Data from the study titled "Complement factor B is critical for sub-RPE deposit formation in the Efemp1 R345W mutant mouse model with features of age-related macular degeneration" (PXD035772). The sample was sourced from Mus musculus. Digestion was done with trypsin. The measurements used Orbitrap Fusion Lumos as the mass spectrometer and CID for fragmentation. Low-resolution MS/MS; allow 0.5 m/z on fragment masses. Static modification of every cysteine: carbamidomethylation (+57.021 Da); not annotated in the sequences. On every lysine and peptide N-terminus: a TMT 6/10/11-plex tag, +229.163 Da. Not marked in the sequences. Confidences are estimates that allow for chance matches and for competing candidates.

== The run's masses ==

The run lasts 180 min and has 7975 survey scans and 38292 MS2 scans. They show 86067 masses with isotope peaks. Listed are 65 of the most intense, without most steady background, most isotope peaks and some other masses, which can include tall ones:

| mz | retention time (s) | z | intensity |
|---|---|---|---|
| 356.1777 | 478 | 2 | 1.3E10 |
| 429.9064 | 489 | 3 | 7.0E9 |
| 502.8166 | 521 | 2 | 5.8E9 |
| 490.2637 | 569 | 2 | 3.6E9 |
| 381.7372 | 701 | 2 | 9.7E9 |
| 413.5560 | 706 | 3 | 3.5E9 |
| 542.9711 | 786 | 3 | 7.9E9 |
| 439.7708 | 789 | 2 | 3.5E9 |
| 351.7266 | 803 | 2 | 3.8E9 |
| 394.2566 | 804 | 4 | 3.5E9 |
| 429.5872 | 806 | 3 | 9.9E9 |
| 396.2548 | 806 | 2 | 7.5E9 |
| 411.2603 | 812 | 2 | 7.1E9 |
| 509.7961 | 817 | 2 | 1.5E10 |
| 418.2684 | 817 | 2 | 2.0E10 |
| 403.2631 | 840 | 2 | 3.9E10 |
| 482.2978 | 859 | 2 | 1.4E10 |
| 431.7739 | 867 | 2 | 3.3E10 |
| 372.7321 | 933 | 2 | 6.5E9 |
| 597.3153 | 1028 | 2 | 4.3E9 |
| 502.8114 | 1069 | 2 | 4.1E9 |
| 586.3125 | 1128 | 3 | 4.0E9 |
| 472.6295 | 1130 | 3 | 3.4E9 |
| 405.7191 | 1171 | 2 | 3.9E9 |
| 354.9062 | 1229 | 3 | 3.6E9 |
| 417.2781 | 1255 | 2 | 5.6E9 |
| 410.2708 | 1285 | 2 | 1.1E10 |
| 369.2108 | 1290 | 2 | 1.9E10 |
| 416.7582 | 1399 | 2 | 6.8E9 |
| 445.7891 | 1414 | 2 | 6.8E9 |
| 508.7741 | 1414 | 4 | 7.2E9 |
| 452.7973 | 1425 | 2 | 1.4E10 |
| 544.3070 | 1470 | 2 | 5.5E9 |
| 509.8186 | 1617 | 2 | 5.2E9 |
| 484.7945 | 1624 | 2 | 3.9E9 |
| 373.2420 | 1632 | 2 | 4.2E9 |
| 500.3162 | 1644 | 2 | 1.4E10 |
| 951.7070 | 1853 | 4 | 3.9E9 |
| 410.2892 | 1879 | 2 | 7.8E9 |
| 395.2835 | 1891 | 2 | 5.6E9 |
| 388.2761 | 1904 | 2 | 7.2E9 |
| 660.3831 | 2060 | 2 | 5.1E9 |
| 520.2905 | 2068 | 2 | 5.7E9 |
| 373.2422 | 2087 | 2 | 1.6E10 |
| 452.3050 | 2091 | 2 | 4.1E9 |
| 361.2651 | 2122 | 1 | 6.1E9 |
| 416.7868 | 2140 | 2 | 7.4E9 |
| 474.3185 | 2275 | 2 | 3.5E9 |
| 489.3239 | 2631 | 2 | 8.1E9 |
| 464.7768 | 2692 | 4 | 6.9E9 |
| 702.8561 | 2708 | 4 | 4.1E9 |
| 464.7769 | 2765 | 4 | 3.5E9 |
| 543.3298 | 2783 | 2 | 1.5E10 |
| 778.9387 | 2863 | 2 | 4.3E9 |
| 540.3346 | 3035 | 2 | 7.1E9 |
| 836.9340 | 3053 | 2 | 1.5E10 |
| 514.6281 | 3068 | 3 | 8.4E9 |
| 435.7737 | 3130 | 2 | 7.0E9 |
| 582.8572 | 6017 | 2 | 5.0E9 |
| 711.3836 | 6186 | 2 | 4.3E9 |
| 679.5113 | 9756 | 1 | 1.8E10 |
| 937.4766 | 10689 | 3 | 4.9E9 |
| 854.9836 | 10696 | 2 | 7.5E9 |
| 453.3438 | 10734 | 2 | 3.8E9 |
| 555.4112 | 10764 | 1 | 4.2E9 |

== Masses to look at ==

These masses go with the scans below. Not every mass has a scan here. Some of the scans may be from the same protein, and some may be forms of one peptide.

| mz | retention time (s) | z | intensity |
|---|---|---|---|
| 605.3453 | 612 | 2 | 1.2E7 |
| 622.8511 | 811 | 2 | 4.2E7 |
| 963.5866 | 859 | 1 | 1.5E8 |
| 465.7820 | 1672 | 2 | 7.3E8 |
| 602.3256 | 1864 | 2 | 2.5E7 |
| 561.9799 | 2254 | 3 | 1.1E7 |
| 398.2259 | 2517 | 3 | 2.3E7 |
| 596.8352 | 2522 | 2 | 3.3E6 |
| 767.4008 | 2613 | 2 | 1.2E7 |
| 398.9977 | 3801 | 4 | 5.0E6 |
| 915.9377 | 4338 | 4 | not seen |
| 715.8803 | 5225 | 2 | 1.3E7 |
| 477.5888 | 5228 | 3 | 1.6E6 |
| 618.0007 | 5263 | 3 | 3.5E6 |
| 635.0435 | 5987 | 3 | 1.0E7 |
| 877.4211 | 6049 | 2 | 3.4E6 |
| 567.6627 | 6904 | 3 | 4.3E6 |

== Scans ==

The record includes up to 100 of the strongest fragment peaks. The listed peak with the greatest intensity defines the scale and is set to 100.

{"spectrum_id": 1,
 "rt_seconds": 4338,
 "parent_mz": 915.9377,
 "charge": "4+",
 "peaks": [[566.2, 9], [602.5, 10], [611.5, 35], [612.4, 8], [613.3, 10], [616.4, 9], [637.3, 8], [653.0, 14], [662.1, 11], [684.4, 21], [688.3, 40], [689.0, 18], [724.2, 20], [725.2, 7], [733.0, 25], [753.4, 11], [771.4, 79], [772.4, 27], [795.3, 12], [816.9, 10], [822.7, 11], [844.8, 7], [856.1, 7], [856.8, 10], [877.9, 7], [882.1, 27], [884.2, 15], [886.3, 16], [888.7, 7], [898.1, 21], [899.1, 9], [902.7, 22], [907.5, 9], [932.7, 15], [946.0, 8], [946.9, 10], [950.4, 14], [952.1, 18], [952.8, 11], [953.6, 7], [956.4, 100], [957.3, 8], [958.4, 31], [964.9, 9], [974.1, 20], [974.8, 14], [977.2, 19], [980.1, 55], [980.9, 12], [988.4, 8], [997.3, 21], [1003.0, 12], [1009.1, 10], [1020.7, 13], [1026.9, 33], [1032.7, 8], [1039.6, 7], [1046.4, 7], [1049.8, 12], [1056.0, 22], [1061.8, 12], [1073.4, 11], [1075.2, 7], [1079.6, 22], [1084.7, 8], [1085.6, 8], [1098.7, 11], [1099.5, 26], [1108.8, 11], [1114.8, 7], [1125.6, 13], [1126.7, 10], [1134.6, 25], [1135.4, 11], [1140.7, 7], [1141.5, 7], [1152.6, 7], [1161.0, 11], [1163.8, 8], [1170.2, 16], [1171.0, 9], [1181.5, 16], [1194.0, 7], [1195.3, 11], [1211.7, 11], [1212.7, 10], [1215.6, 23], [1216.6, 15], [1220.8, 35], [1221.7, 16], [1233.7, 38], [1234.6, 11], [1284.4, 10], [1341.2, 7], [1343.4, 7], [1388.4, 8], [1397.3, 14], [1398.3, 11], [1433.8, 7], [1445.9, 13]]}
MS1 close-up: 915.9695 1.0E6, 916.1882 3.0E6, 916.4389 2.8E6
Match: IQAAASPPANATAASDTNAGDRGQTNNAASASASNST
How sure: 90%
Interpreted peaks:
566.2	y6
611.5	b11^2+
613.3	b4
637.3	y7
684.4	b5
724.2	y8
725.2	y8 13C
753.4	b6-18
771.4	b6
772.4	b6 13C
795.3	y9
977.2	b19^2+
1046.4	y22-18^2+
1134.6	y24^2+
1195.3	y13
1220.8	y26^2+
1233.7	b24^2+
1284.4	b25^2+
1341.2	b26^2+
1397.3	y30^2+
1433.8	b28^2+
1445.9	y31^2+

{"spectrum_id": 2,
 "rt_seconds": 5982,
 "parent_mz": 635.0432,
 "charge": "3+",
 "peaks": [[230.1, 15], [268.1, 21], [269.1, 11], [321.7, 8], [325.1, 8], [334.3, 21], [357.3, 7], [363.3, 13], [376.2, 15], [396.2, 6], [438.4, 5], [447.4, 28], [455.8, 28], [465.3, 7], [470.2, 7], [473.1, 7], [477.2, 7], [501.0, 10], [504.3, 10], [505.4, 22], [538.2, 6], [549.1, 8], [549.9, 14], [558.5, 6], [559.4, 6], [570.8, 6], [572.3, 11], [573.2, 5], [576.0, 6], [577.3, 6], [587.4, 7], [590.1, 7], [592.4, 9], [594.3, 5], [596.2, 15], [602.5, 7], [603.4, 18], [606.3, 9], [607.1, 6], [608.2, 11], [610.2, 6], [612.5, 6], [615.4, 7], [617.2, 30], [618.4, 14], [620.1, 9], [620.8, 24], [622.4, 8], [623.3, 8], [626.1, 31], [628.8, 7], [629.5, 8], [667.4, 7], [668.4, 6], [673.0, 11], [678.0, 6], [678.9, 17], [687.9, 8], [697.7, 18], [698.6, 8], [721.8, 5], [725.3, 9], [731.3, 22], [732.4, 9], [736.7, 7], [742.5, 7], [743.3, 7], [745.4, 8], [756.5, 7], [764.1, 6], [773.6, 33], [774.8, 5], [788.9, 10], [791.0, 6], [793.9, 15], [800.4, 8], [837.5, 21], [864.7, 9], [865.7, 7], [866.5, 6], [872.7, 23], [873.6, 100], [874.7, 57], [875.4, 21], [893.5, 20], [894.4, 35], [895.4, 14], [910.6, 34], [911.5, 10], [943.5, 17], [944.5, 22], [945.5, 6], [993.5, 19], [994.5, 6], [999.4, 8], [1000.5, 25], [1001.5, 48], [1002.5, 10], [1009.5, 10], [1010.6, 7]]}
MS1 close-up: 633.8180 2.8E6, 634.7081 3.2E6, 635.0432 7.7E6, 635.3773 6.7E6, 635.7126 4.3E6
Match: SNQTAYVPAPLRK
How sure: 90%
Interpreted peaks:
376.2	y1
455.8	y6^2+
505.4	y7^2+
559.4	b3
622.4	y9^2+
673.0	y10^2+
731.3	b5
732.4	b5 13C
742.5	y4
793.9	y12^2+
894.4	b6
895.4	b6 13C
910.6	y6
911.5	y6 13C
993.5	b7
994.5	b7 13C
1009.5	y7
1010.6	y7 13C

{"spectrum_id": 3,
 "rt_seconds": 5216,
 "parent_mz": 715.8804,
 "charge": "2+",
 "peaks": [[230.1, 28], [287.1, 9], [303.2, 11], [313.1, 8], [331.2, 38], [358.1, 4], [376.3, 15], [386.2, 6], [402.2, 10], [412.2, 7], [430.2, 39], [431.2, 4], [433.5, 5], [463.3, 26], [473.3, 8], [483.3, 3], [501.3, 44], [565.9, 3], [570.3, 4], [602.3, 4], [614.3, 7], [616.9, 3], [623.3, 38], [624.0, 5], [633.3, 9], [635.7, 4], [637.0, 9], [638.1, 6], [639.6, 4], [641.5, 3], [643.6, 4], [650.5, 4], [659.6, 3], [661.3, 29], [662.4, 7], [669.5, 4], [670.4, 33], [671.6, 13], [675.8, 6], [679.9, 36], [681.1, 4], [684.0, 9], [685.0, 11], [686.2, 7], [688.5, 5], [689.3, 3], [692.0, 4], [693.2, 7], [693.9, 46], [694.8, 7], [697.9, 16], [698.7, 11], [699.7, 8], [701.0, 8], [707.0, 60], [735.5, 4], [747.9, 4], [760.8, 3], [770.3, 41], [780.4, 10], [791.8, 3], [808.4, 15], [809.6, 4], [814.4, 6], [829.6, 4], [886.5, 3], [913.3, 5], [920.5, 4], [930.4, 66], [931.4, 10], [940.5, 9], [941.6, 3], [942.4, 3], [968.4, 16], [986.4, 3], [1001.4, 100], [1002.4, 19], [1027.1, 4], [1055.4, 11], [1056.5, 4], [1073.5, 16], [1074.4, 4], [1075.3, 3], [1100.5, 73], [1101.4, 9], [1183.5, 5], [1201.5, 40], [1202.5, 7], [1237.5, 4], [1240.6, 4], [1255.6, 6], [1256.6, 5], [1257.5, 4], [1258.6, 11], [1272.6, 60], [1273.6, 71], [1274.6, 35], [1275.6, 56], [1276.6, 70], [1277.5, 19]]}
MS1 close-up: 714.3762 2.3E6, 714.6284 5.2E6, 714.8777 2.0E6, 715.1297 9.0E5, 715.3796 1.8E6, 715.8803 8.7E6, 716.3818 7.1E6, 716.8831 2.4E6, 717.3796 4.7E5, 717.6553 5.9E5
Match: TVACFCSK
How sure: 99%
Interpreted peaks:
303.2	a1
331.2	b1
358.1	y1-18
376.3	y1
402.2	a2
412.2	b2-18
430.2	b2
431.2	b2 13C
463.3	y2
473.3	a3
483.3	b3-18
501.3	b3
623.3	y3
633.3	a4
661.3	b4
662.4	b4 13C
707.0	precursor-18^2+
770.3	y4
780.4	a5
808.4	b5
930.4	y5
931.4	y5 13C
968.4	b6
1001.4	y6
1002.4	y6 13C
1055.4	b7
1056.5	b7 13C
1100.5	y7
1101.4	y7 13C

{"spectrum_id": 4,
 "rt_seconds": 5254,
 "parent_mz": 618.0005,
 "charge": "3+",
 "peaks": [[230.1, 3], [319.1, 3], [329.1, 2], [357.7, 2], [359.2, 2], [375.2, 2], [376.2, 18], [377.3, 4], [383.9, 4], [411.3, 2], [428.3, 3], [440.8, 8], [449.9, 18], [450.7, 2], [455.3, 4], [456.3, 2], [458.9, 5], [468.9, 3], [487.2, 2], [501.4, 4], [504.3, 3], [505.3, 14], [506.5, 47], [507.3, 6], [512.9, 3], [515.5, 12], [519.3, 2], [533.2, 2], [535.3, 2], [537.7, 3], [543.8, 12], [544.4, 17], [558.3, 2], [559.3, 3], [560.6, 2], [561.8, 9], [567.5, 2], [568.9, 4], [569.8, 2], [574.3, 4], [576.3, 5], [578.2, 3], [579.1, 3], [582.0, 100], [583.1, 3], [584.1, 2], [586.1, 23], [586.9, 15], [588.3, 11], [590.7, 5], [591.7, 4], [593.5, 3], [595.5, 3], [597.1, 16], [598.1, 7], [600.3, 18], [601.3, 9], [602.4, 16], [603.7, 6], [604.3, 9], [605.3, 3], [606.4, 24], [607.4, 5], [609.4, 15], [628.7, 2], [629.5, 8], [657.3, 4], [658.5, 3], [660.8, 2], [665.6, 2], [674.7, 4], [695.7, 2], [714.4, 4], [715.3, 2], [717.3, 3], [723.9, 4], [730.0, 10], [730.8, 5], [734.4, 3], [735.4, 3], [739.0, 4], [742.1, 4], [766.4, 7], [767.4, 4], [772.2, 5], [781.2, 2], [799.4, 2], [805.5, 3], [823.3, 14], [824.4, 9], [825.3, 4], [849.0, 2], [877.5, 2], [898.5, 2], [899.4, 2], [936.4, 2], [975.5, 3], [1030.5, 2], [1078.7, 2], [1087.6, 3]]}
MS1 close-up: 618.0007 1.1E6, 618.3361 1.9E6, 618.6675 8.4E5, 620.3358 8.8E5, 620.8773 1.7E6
Match: DVAAQTTLGCTEK
How sure: 99%
Interpreted peaks:
376.2	y1
377.3	y1 13C
449.9	b7-18^2+
505.3	y2
506.5	b8-18^2+
515.5	b8^2+
543.8	b9^2+
588.3	y3-18
606.4	y3
607.4	y3 13C
714.4	b5
715.3	b5 13C
730.0	b12-18^2+
766.4	y4
823.3	y5
824.4	y5 13C

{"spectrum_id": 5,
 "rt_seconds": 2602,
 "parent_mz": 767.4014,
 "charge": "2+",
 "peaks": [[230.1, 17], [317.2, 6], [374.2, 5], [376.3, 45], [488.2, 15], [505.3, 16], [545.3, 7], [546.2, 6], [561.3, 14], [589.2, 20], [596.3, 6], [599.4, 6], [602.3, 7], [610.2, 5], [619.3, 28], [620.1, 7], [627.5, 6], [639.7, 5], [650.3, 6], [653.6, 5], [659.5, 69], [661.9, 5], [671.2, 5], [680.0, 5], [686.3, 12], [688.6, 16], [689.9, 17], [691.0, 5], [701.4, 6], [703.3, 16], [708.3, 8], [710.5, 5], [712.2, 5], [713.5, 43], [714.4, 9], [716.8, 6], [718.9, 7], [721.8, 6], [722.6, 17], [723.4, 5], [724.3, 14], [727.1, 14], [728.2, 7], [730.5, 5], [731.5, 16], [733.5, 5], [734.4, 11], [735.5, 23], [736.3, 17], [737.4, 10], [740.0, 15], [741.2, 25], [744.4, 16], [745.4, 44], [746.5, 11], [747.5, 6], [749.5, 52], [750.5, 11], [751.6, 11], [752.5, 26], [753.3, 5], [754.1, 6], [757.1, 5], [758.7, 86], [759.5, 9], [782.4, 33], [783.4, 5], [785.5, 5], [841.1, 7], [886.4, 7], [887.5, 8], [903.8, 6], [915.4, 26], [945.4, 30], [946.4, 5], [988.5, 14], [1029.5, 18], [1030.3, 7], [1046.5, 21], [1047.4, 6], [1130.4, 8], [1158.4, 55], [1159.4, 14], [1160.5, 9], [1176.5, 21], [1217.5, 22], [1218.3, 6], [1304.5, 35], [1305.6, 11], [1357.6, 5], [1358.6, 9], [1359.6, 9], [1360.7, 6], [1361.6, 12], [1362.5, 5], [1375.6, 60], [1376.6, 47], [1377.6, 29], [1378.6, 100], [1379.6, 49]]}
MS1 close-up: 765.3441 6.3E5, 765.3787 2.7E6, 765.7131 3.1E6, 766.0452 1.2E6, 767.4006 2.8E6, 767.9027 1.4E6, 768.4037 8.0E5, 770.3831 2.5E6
Match: SGNTYYNEK
How sure: 99%
Interpreted peaks:
317.2	b1
374.2	b2
376.3	y1
488.2	b3
505.3	y2
561.3	a4
589.2	b4
602.3	y3-17
619.3	y3
620.1	y3 13C
724.3	a5
752.5	b5
753.3	b5 13C
758.7	precursor-18^2+
782.4	y4
783.4	y4 13C
887.5	a6
915.4	b6
945.4	y5
946.4	y5 13C
1029.5	b7
1030.3	b7 13C
1046.5	y6
1047.4	y6 13C
1158.4	b8
1159.4	b8 13C
1217.5	y8
1218.3	y8 13C

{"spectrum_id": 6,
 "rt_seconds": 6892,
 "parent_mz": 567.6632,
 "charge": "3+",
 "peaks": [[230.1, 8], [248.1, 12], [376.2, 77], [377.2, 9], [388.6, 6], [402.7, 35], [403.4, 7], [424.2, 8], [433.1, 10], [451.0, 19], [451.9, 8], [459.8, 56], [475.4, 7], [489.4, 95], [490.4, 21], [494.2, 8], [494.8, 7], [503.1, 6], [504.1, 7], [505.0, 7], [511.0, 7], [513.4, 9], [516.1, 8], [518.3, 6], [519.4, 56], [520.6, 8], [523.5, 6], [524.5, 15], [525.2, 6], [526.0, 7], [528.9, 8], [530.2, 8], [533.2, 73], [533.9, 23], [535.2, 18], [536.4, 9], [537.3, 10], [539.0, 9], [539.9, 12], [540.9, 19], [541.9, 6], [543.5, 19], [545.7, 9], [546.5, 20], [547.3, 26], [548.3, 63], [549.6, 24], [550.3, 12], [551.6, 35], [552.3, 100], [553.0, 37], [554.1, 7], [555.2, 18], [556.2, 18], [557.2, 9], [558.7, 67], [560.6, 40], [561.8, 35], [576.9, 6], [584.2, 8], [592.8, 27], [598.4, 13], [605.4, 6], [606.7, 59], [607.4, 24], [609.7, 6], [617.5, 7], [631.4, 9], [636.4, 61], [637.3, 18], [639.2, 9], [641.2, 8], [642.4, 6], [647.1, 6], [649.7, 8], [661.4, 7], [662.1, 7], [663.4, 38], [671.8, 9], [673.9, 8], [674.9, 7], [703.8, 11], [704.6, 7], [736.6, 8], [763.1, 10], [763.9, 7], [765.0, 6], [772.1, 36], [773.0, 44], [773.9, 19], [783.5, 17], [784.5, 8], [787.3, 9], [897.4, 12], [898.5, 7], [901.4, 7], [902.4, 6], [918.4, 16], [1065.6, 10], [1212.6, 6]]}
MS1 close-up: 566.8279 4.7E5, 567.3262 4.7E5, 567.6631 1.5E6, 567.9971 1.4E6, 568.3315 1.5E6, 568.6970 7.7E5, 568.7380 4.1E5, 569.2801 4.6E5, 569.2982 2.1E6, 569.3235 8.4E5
Match: RSTTENFFLK
How sure: 99%
Interpreted peaks:
376.2	y1
377.2	y1 13C
402.7	b5^2+
459.8	b6^2+
489.4	y2
490.4	y2 13C
524.5	b7-18^2+
533.2	b7^2+
606.7	b8^2+
636.4	y3
637.3	y3 13C
663.4	b9^2+
783.5	y4
784.5	y4 13C
897.4	y5
898.5	y5 13C
918.4	b6
1065.6	b7
1212.6	b8

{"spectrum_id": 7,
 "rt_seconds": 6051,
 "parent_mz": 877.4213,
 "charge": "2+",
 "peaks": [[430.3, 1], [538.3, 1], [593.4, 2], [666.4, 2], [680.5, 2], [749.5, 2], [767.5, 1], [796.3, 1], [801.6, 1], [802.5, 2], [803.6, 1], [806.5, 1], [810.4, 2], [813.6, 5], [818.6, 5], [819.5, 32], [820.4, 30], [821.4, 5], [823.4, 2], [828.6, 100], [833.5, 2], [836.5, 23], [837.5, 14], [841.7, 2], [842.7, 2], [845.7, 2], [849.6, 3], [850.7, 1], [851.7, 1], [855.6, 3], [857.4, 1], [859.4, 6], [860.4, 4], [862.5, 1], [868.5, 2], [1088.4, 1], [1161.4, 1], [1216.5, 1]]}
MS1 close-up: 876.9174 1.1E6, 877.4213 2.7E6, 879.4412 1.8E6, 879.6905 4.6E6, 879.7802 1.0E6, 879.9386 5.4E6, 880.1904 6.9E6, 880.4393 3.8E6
Match: SLYSSS[Phospho]PGGAYVTR
How sure: 95%
Interpreted peaks:
593.4	b3
666.4	y6
828.6	precursor-98^2+
836.5	b6-98
837.5	b6-98 13C

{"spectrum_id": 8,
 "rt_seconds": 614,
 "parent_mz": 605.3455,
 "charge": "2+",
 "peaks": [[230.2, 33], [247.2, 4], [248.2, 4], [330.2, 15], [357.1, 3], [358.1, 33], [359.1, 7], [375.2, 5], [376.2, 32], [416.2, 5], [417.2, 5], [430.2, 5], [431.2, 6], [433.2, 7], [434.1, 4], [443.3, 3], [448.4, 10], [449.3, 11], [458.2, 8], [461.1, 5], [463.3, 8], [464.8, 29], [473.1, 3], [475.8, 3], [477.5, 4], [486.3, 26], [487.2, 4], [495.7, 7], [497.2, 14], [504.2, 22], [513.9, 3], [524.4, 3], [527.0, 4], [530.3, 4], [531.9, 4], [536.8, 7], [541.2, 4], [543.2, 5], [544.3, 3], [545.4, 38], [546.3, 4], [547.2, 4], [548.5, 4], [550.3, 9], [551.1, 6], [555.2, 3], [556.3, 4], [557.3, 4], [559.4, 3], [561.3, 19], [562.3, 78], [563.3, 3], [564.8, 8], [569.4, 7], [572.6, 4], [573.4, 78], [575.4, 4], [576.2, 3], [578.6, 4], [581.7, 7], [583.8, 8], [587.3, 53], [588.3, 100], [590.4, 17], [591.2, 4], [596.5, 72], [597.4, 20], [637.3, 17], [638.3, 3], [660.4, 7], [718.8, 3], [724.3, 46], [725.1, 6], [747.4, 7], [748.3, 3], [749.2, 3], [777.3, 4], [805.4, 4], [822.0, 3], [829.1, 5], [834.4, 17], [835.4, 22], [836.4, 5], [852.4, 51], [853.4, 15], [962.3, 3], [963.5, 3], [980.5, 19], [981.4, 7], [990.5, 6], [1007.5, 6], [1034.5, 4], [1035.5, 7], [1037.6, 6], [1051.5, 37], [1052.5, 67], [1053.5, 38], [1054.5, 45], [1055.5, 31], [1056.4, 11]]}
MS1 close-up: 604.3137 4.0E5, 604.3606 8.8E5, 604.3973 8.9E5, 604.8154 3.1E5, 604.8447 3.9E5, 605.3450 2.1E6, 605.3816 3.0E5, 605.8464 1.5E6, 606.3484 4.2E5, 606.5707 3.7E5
Match: QQSSSSK
How sure: 99%
Interpreted peaks:
330.2	a1
358.1	b1
359.1	b1 13C
376.2	y1
458.2	a2
463.3	y2
486.3	b2
487.2	b2 13C
545.4	a3
550.3	y3
555.2	b3-18
556.3	b3-17
573.4	b3
596.5	precursor-18^2+
637.3	y4
638.3	y4 13C
660.4	b4
724.3	y5
725.1	y5 13C
747.4	b5
748.3	b5 13C
834.4	b6
835.4	y6-17
836.4	y6-17 13C
852.4	y6
853.4	y6 13C

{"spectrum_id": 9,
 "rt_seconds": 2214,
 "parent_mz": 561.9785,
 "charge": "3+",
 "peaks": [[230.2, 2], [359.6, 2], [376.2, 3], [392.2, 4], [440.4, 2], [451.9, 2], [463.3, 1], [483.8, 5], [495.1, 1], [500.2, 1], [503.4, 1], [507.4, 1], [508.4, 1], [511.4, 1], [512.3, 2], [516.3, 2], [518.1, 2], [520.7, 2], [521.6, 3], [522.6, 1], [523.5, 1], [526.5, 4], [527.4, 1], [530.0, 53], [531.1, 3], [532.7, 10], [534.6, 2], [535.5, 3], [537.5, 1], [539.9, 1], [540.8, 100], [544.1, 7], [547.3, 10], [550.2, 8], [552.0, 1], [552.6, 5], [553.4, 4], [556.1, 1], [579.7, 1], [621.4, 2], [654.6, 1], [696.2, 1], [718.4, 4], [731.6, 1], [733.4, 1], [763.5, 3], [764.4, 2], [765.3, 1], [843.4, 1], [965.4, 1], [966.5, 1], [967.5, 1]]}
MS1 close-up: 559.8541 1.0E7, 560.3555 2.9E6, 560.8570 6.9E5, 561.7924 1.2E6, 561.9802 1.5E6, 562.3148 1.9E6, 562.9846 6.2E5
Match: RM[Oxidation]QAFSPASSK
How sure: 90%
Interpreted peaks:
359.6	y5^2+
376.2	y1
440.4	b5^2+
483.8	b6^2+
512.3	y8^2+
532.7	b7^2+
550.2	y3
718.4	y5

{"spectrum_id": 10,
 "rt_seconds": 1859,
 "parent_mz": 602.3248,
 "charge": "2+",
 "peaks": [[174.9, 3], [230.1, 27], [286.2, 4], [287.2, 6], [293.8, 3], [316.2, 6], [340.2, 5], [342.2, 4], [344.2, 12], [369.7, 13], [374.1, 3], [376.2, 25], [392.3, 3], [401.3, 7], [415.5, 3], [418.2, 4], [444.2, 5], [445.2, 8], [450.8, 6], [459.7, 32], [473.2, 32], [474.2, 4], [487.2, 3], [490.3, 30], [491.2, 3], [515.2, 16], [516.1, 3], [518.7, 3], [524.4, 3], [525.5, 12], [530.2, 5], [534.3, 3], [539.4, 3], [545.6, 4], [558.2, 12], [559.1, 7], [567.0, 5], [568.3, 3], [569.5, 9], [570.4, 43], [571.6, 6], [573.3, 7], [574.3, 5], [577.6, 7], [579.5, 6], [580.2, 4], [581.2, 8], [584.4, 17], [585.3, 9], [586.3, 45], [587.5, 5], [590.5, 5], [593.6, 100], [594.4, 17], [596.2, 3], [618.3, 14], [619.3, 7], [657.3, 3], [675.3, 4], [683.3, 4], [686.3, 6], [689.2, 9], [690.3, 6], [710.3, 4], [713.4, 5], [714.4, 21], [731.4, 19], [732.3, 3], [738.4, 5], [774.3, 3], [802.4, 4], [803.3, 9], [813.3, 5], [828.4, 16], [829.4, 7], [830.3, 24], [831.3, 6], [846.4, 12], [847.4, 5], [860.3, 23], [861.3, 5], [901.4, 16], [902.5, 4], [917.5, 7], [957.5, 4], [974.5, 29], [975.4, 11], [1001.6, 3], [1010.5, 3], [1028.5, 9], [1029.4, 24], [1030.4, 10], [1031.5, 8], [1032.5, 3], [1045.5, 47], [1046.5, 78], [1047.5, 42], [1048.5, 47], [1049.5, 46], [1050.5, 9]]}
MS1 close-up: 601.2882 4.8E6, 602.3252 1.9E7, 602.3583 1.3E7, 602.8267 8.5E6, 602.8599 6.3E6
Match: NGNAPFAQR
How sure: 99%
Interpreted peaks:
174.9	y1
316.2	a1
344.2	b1
374.1	y3
401.3	b2
487.2	a3
515.2	b3
516.1	b3 13C
558.2	a4
568.3	b4-18
586.3	b4
587.5	b4 13C
593.6	precursor-18^2+
618.3	y5
619.3	y5 13C
683.3	b5
689.2	y6
802.4	a6
803.3	y7
813.3	b6-17
830.3	b6
831.3	b6 13C
860.3	y8
861.3	y8 13C
901.4	b7
902.5	b7 13C
1029.4	b8
1030.4	b8 13C

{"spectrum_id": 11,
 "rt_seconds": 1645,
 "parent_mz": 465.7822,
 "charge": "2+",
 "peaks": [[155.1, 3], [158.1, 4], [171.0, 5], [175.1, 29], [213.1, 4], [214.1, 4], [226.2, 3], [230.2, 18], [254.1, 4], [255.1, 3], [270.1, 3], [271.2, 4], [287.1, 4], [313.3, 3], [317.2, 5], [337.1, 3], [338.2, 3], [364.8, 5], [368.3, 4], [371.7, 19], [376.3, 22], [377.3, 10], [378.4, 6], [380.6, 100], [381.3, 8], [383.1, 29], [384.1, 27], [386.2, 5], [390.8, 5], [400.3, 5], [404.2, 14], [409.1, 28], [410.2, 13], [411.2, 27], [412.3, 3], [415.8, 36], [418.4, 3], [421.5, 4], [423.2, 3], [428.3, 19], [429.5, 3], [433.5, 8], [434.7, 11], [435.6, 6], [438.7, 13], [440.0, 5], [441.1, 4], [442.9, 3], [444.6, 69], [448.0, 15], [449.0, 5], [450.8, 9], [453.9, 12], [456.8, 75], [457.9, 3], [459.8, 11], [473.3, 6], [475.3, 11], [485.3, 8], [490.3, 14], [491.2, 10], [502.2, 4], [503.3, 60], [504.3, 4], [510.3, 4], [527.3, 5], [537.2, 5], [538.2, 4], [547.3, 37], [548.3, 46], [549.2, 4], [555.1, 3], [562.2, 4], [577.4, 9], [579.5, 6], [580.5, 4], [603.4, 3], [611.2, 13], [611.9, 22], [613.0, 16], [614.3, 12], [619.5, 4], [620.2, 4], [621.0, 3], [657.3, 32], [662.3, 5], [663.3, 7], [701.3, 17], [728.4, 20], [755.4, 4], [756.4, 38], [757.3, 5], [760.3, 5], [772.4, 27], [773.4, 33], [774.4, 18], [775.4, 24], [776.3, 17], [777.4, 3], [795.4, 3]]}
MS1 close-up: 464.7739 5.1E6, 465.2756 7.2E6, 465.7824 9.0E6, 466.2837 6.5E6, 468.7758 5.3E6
Match: SSVPGVR
How sure: 55%
Interpreted peaks:
158.1	y1-17
175.1	y1
317.2	b1
376.3	a2
386.2	b2-18
404.2	b2
411.2	y4-17
412.3	y4-17 13C
428.3	y4
456.8	precursor-18^2+
475.3	a3
485.3	b3-18
503.3	b3
504.3	b3 13C
527.3	y5
614.3	y6
657.3	b5
728.4	a6
756.4	b6
757.3	b6 13C

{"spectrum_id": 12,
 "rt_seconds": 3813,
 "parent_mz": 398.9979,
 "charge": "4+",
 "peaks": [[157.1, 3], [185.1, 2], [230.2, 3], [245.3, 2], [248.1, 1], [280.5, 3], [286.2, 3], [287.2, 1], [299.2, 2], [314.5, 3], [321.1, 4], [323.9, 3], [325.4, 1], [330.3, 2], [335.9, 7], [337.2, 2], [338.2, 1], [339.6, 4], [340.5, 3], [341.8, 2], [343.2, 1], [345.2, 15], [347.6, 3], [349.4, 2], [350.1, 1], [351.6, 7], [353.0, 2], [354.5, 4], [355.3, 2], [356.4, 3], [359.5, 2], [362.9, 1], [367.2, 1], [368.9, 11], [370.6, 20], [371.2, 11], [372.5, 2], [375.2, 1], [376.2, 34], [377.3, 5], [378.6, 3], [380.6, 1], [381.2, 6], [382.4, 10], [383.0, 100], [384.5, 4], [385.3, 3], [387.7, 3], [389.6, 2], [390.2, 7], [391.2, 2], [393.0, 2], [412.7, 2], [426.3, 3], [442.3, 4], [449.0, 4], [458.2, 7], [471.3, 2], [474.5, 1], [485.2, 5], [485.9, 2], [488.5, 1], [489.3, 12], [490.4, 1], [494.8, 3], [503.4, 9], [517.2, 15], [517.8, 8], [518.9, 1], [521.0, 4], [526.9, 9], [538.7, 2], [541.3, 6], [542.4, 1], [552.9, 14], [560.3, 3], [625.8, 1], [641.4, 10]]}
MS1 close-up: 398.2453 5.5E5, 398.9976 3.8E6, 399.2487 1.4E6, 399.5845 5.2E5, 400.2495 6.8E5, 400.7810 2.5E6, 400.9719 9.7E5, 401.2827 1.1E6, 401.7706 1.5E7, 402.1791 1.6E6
Match: no peptide assigned

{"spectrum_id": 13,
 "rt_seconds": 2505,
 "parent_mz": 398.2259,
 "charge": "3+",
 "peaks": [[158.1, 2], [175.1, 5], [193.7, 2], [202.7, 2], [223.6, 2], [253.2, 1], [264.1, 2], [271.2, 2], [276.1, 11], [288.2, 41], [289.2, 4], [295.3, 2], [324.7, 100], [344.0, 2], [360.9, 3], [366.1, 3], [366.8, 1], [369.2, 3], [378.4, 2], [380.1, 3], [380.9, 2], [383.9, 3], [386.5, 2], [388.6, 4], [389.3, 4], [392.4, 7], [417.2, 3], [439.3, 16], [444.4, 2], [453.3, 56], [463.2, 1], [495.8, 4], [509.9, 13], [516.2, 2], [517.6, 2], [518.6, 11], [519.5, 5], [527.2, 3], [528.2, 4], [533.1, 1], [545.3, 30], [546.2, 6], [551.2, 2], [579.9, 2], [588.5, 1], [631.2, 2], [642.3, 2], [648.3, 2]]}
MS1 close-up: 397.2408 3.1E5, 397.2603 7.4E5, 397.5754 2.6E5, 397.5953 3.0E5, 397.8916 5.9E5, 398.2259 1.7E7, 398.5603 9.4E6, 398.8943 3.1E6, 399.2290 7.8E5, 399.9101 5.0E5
Match: RFDQELR
How sure: 99%
Interpreted peaks:
175.1	y1
288.2	y2
324.7	b3^2+
417.2	y3
453.3	b5^2+
509.9	b6^2+
545.3	y4
546.2	y4 13C

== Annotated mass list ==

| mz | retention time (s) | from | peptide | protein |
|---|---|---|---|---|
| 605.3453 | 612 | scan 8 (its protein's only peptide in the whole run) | QQSSSSK | Dab2ip (rests on one peptide) |
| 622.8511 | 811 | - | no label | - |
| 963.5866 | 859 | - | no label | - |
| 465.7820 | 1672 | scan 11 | SSVPGVR (uncertain) | Vim, if the peptide is right |
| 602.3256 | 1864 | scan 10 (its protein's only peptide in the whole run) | NGNAPFAQR | Coa3 (rests on one peptide) |
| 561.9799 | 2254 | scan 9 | RM[Oxidation]QAFSPASSK | Lama5 |
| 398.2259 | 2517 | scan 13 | RFDQELR | Lama5 |
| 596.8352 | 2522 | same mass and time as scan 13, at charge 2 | RFDQELR | Lama5 |
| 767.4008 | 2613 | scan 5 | SGNTYYNEK | Ighv1-81 |
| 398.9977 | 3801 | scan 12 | no label | - |
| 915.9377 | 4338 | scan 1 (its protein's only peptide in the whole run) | IQAAASPPANATAASDTNAGDRGQTNNAASASASNST | Gsk3b (rests on one peptide) |
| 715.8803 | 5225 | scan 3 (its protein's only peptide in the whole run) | TVACFCSK | Muc4 (rests on one peptide) |
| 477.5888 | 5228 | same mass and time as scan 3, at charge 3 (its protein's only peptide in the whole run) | TVACFCSK | Muc4 (rests on one peptide) |
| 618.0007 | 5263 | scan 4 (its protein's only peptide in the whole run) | DVAAQTTLGCTEK | Kank3 (rests on one peptide) |
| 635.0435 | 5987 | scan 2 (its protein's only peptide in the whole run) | SNQTAYVPAPLRK | Limch1 (rests on one peptide) |
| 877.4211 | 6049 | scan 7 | SLYSSS[Phospho]PGGAYVTR | Vim |
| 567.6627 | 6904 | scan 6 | RSTTENFFLK | Rabgap1 |

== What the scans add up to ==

- Scans 9 and 13: 2 peptides of Laminin subunit alpha-5 (Lama5, Q61001). These scans cover residues 2473-2483 and 2969-2975 of its 3718 residues.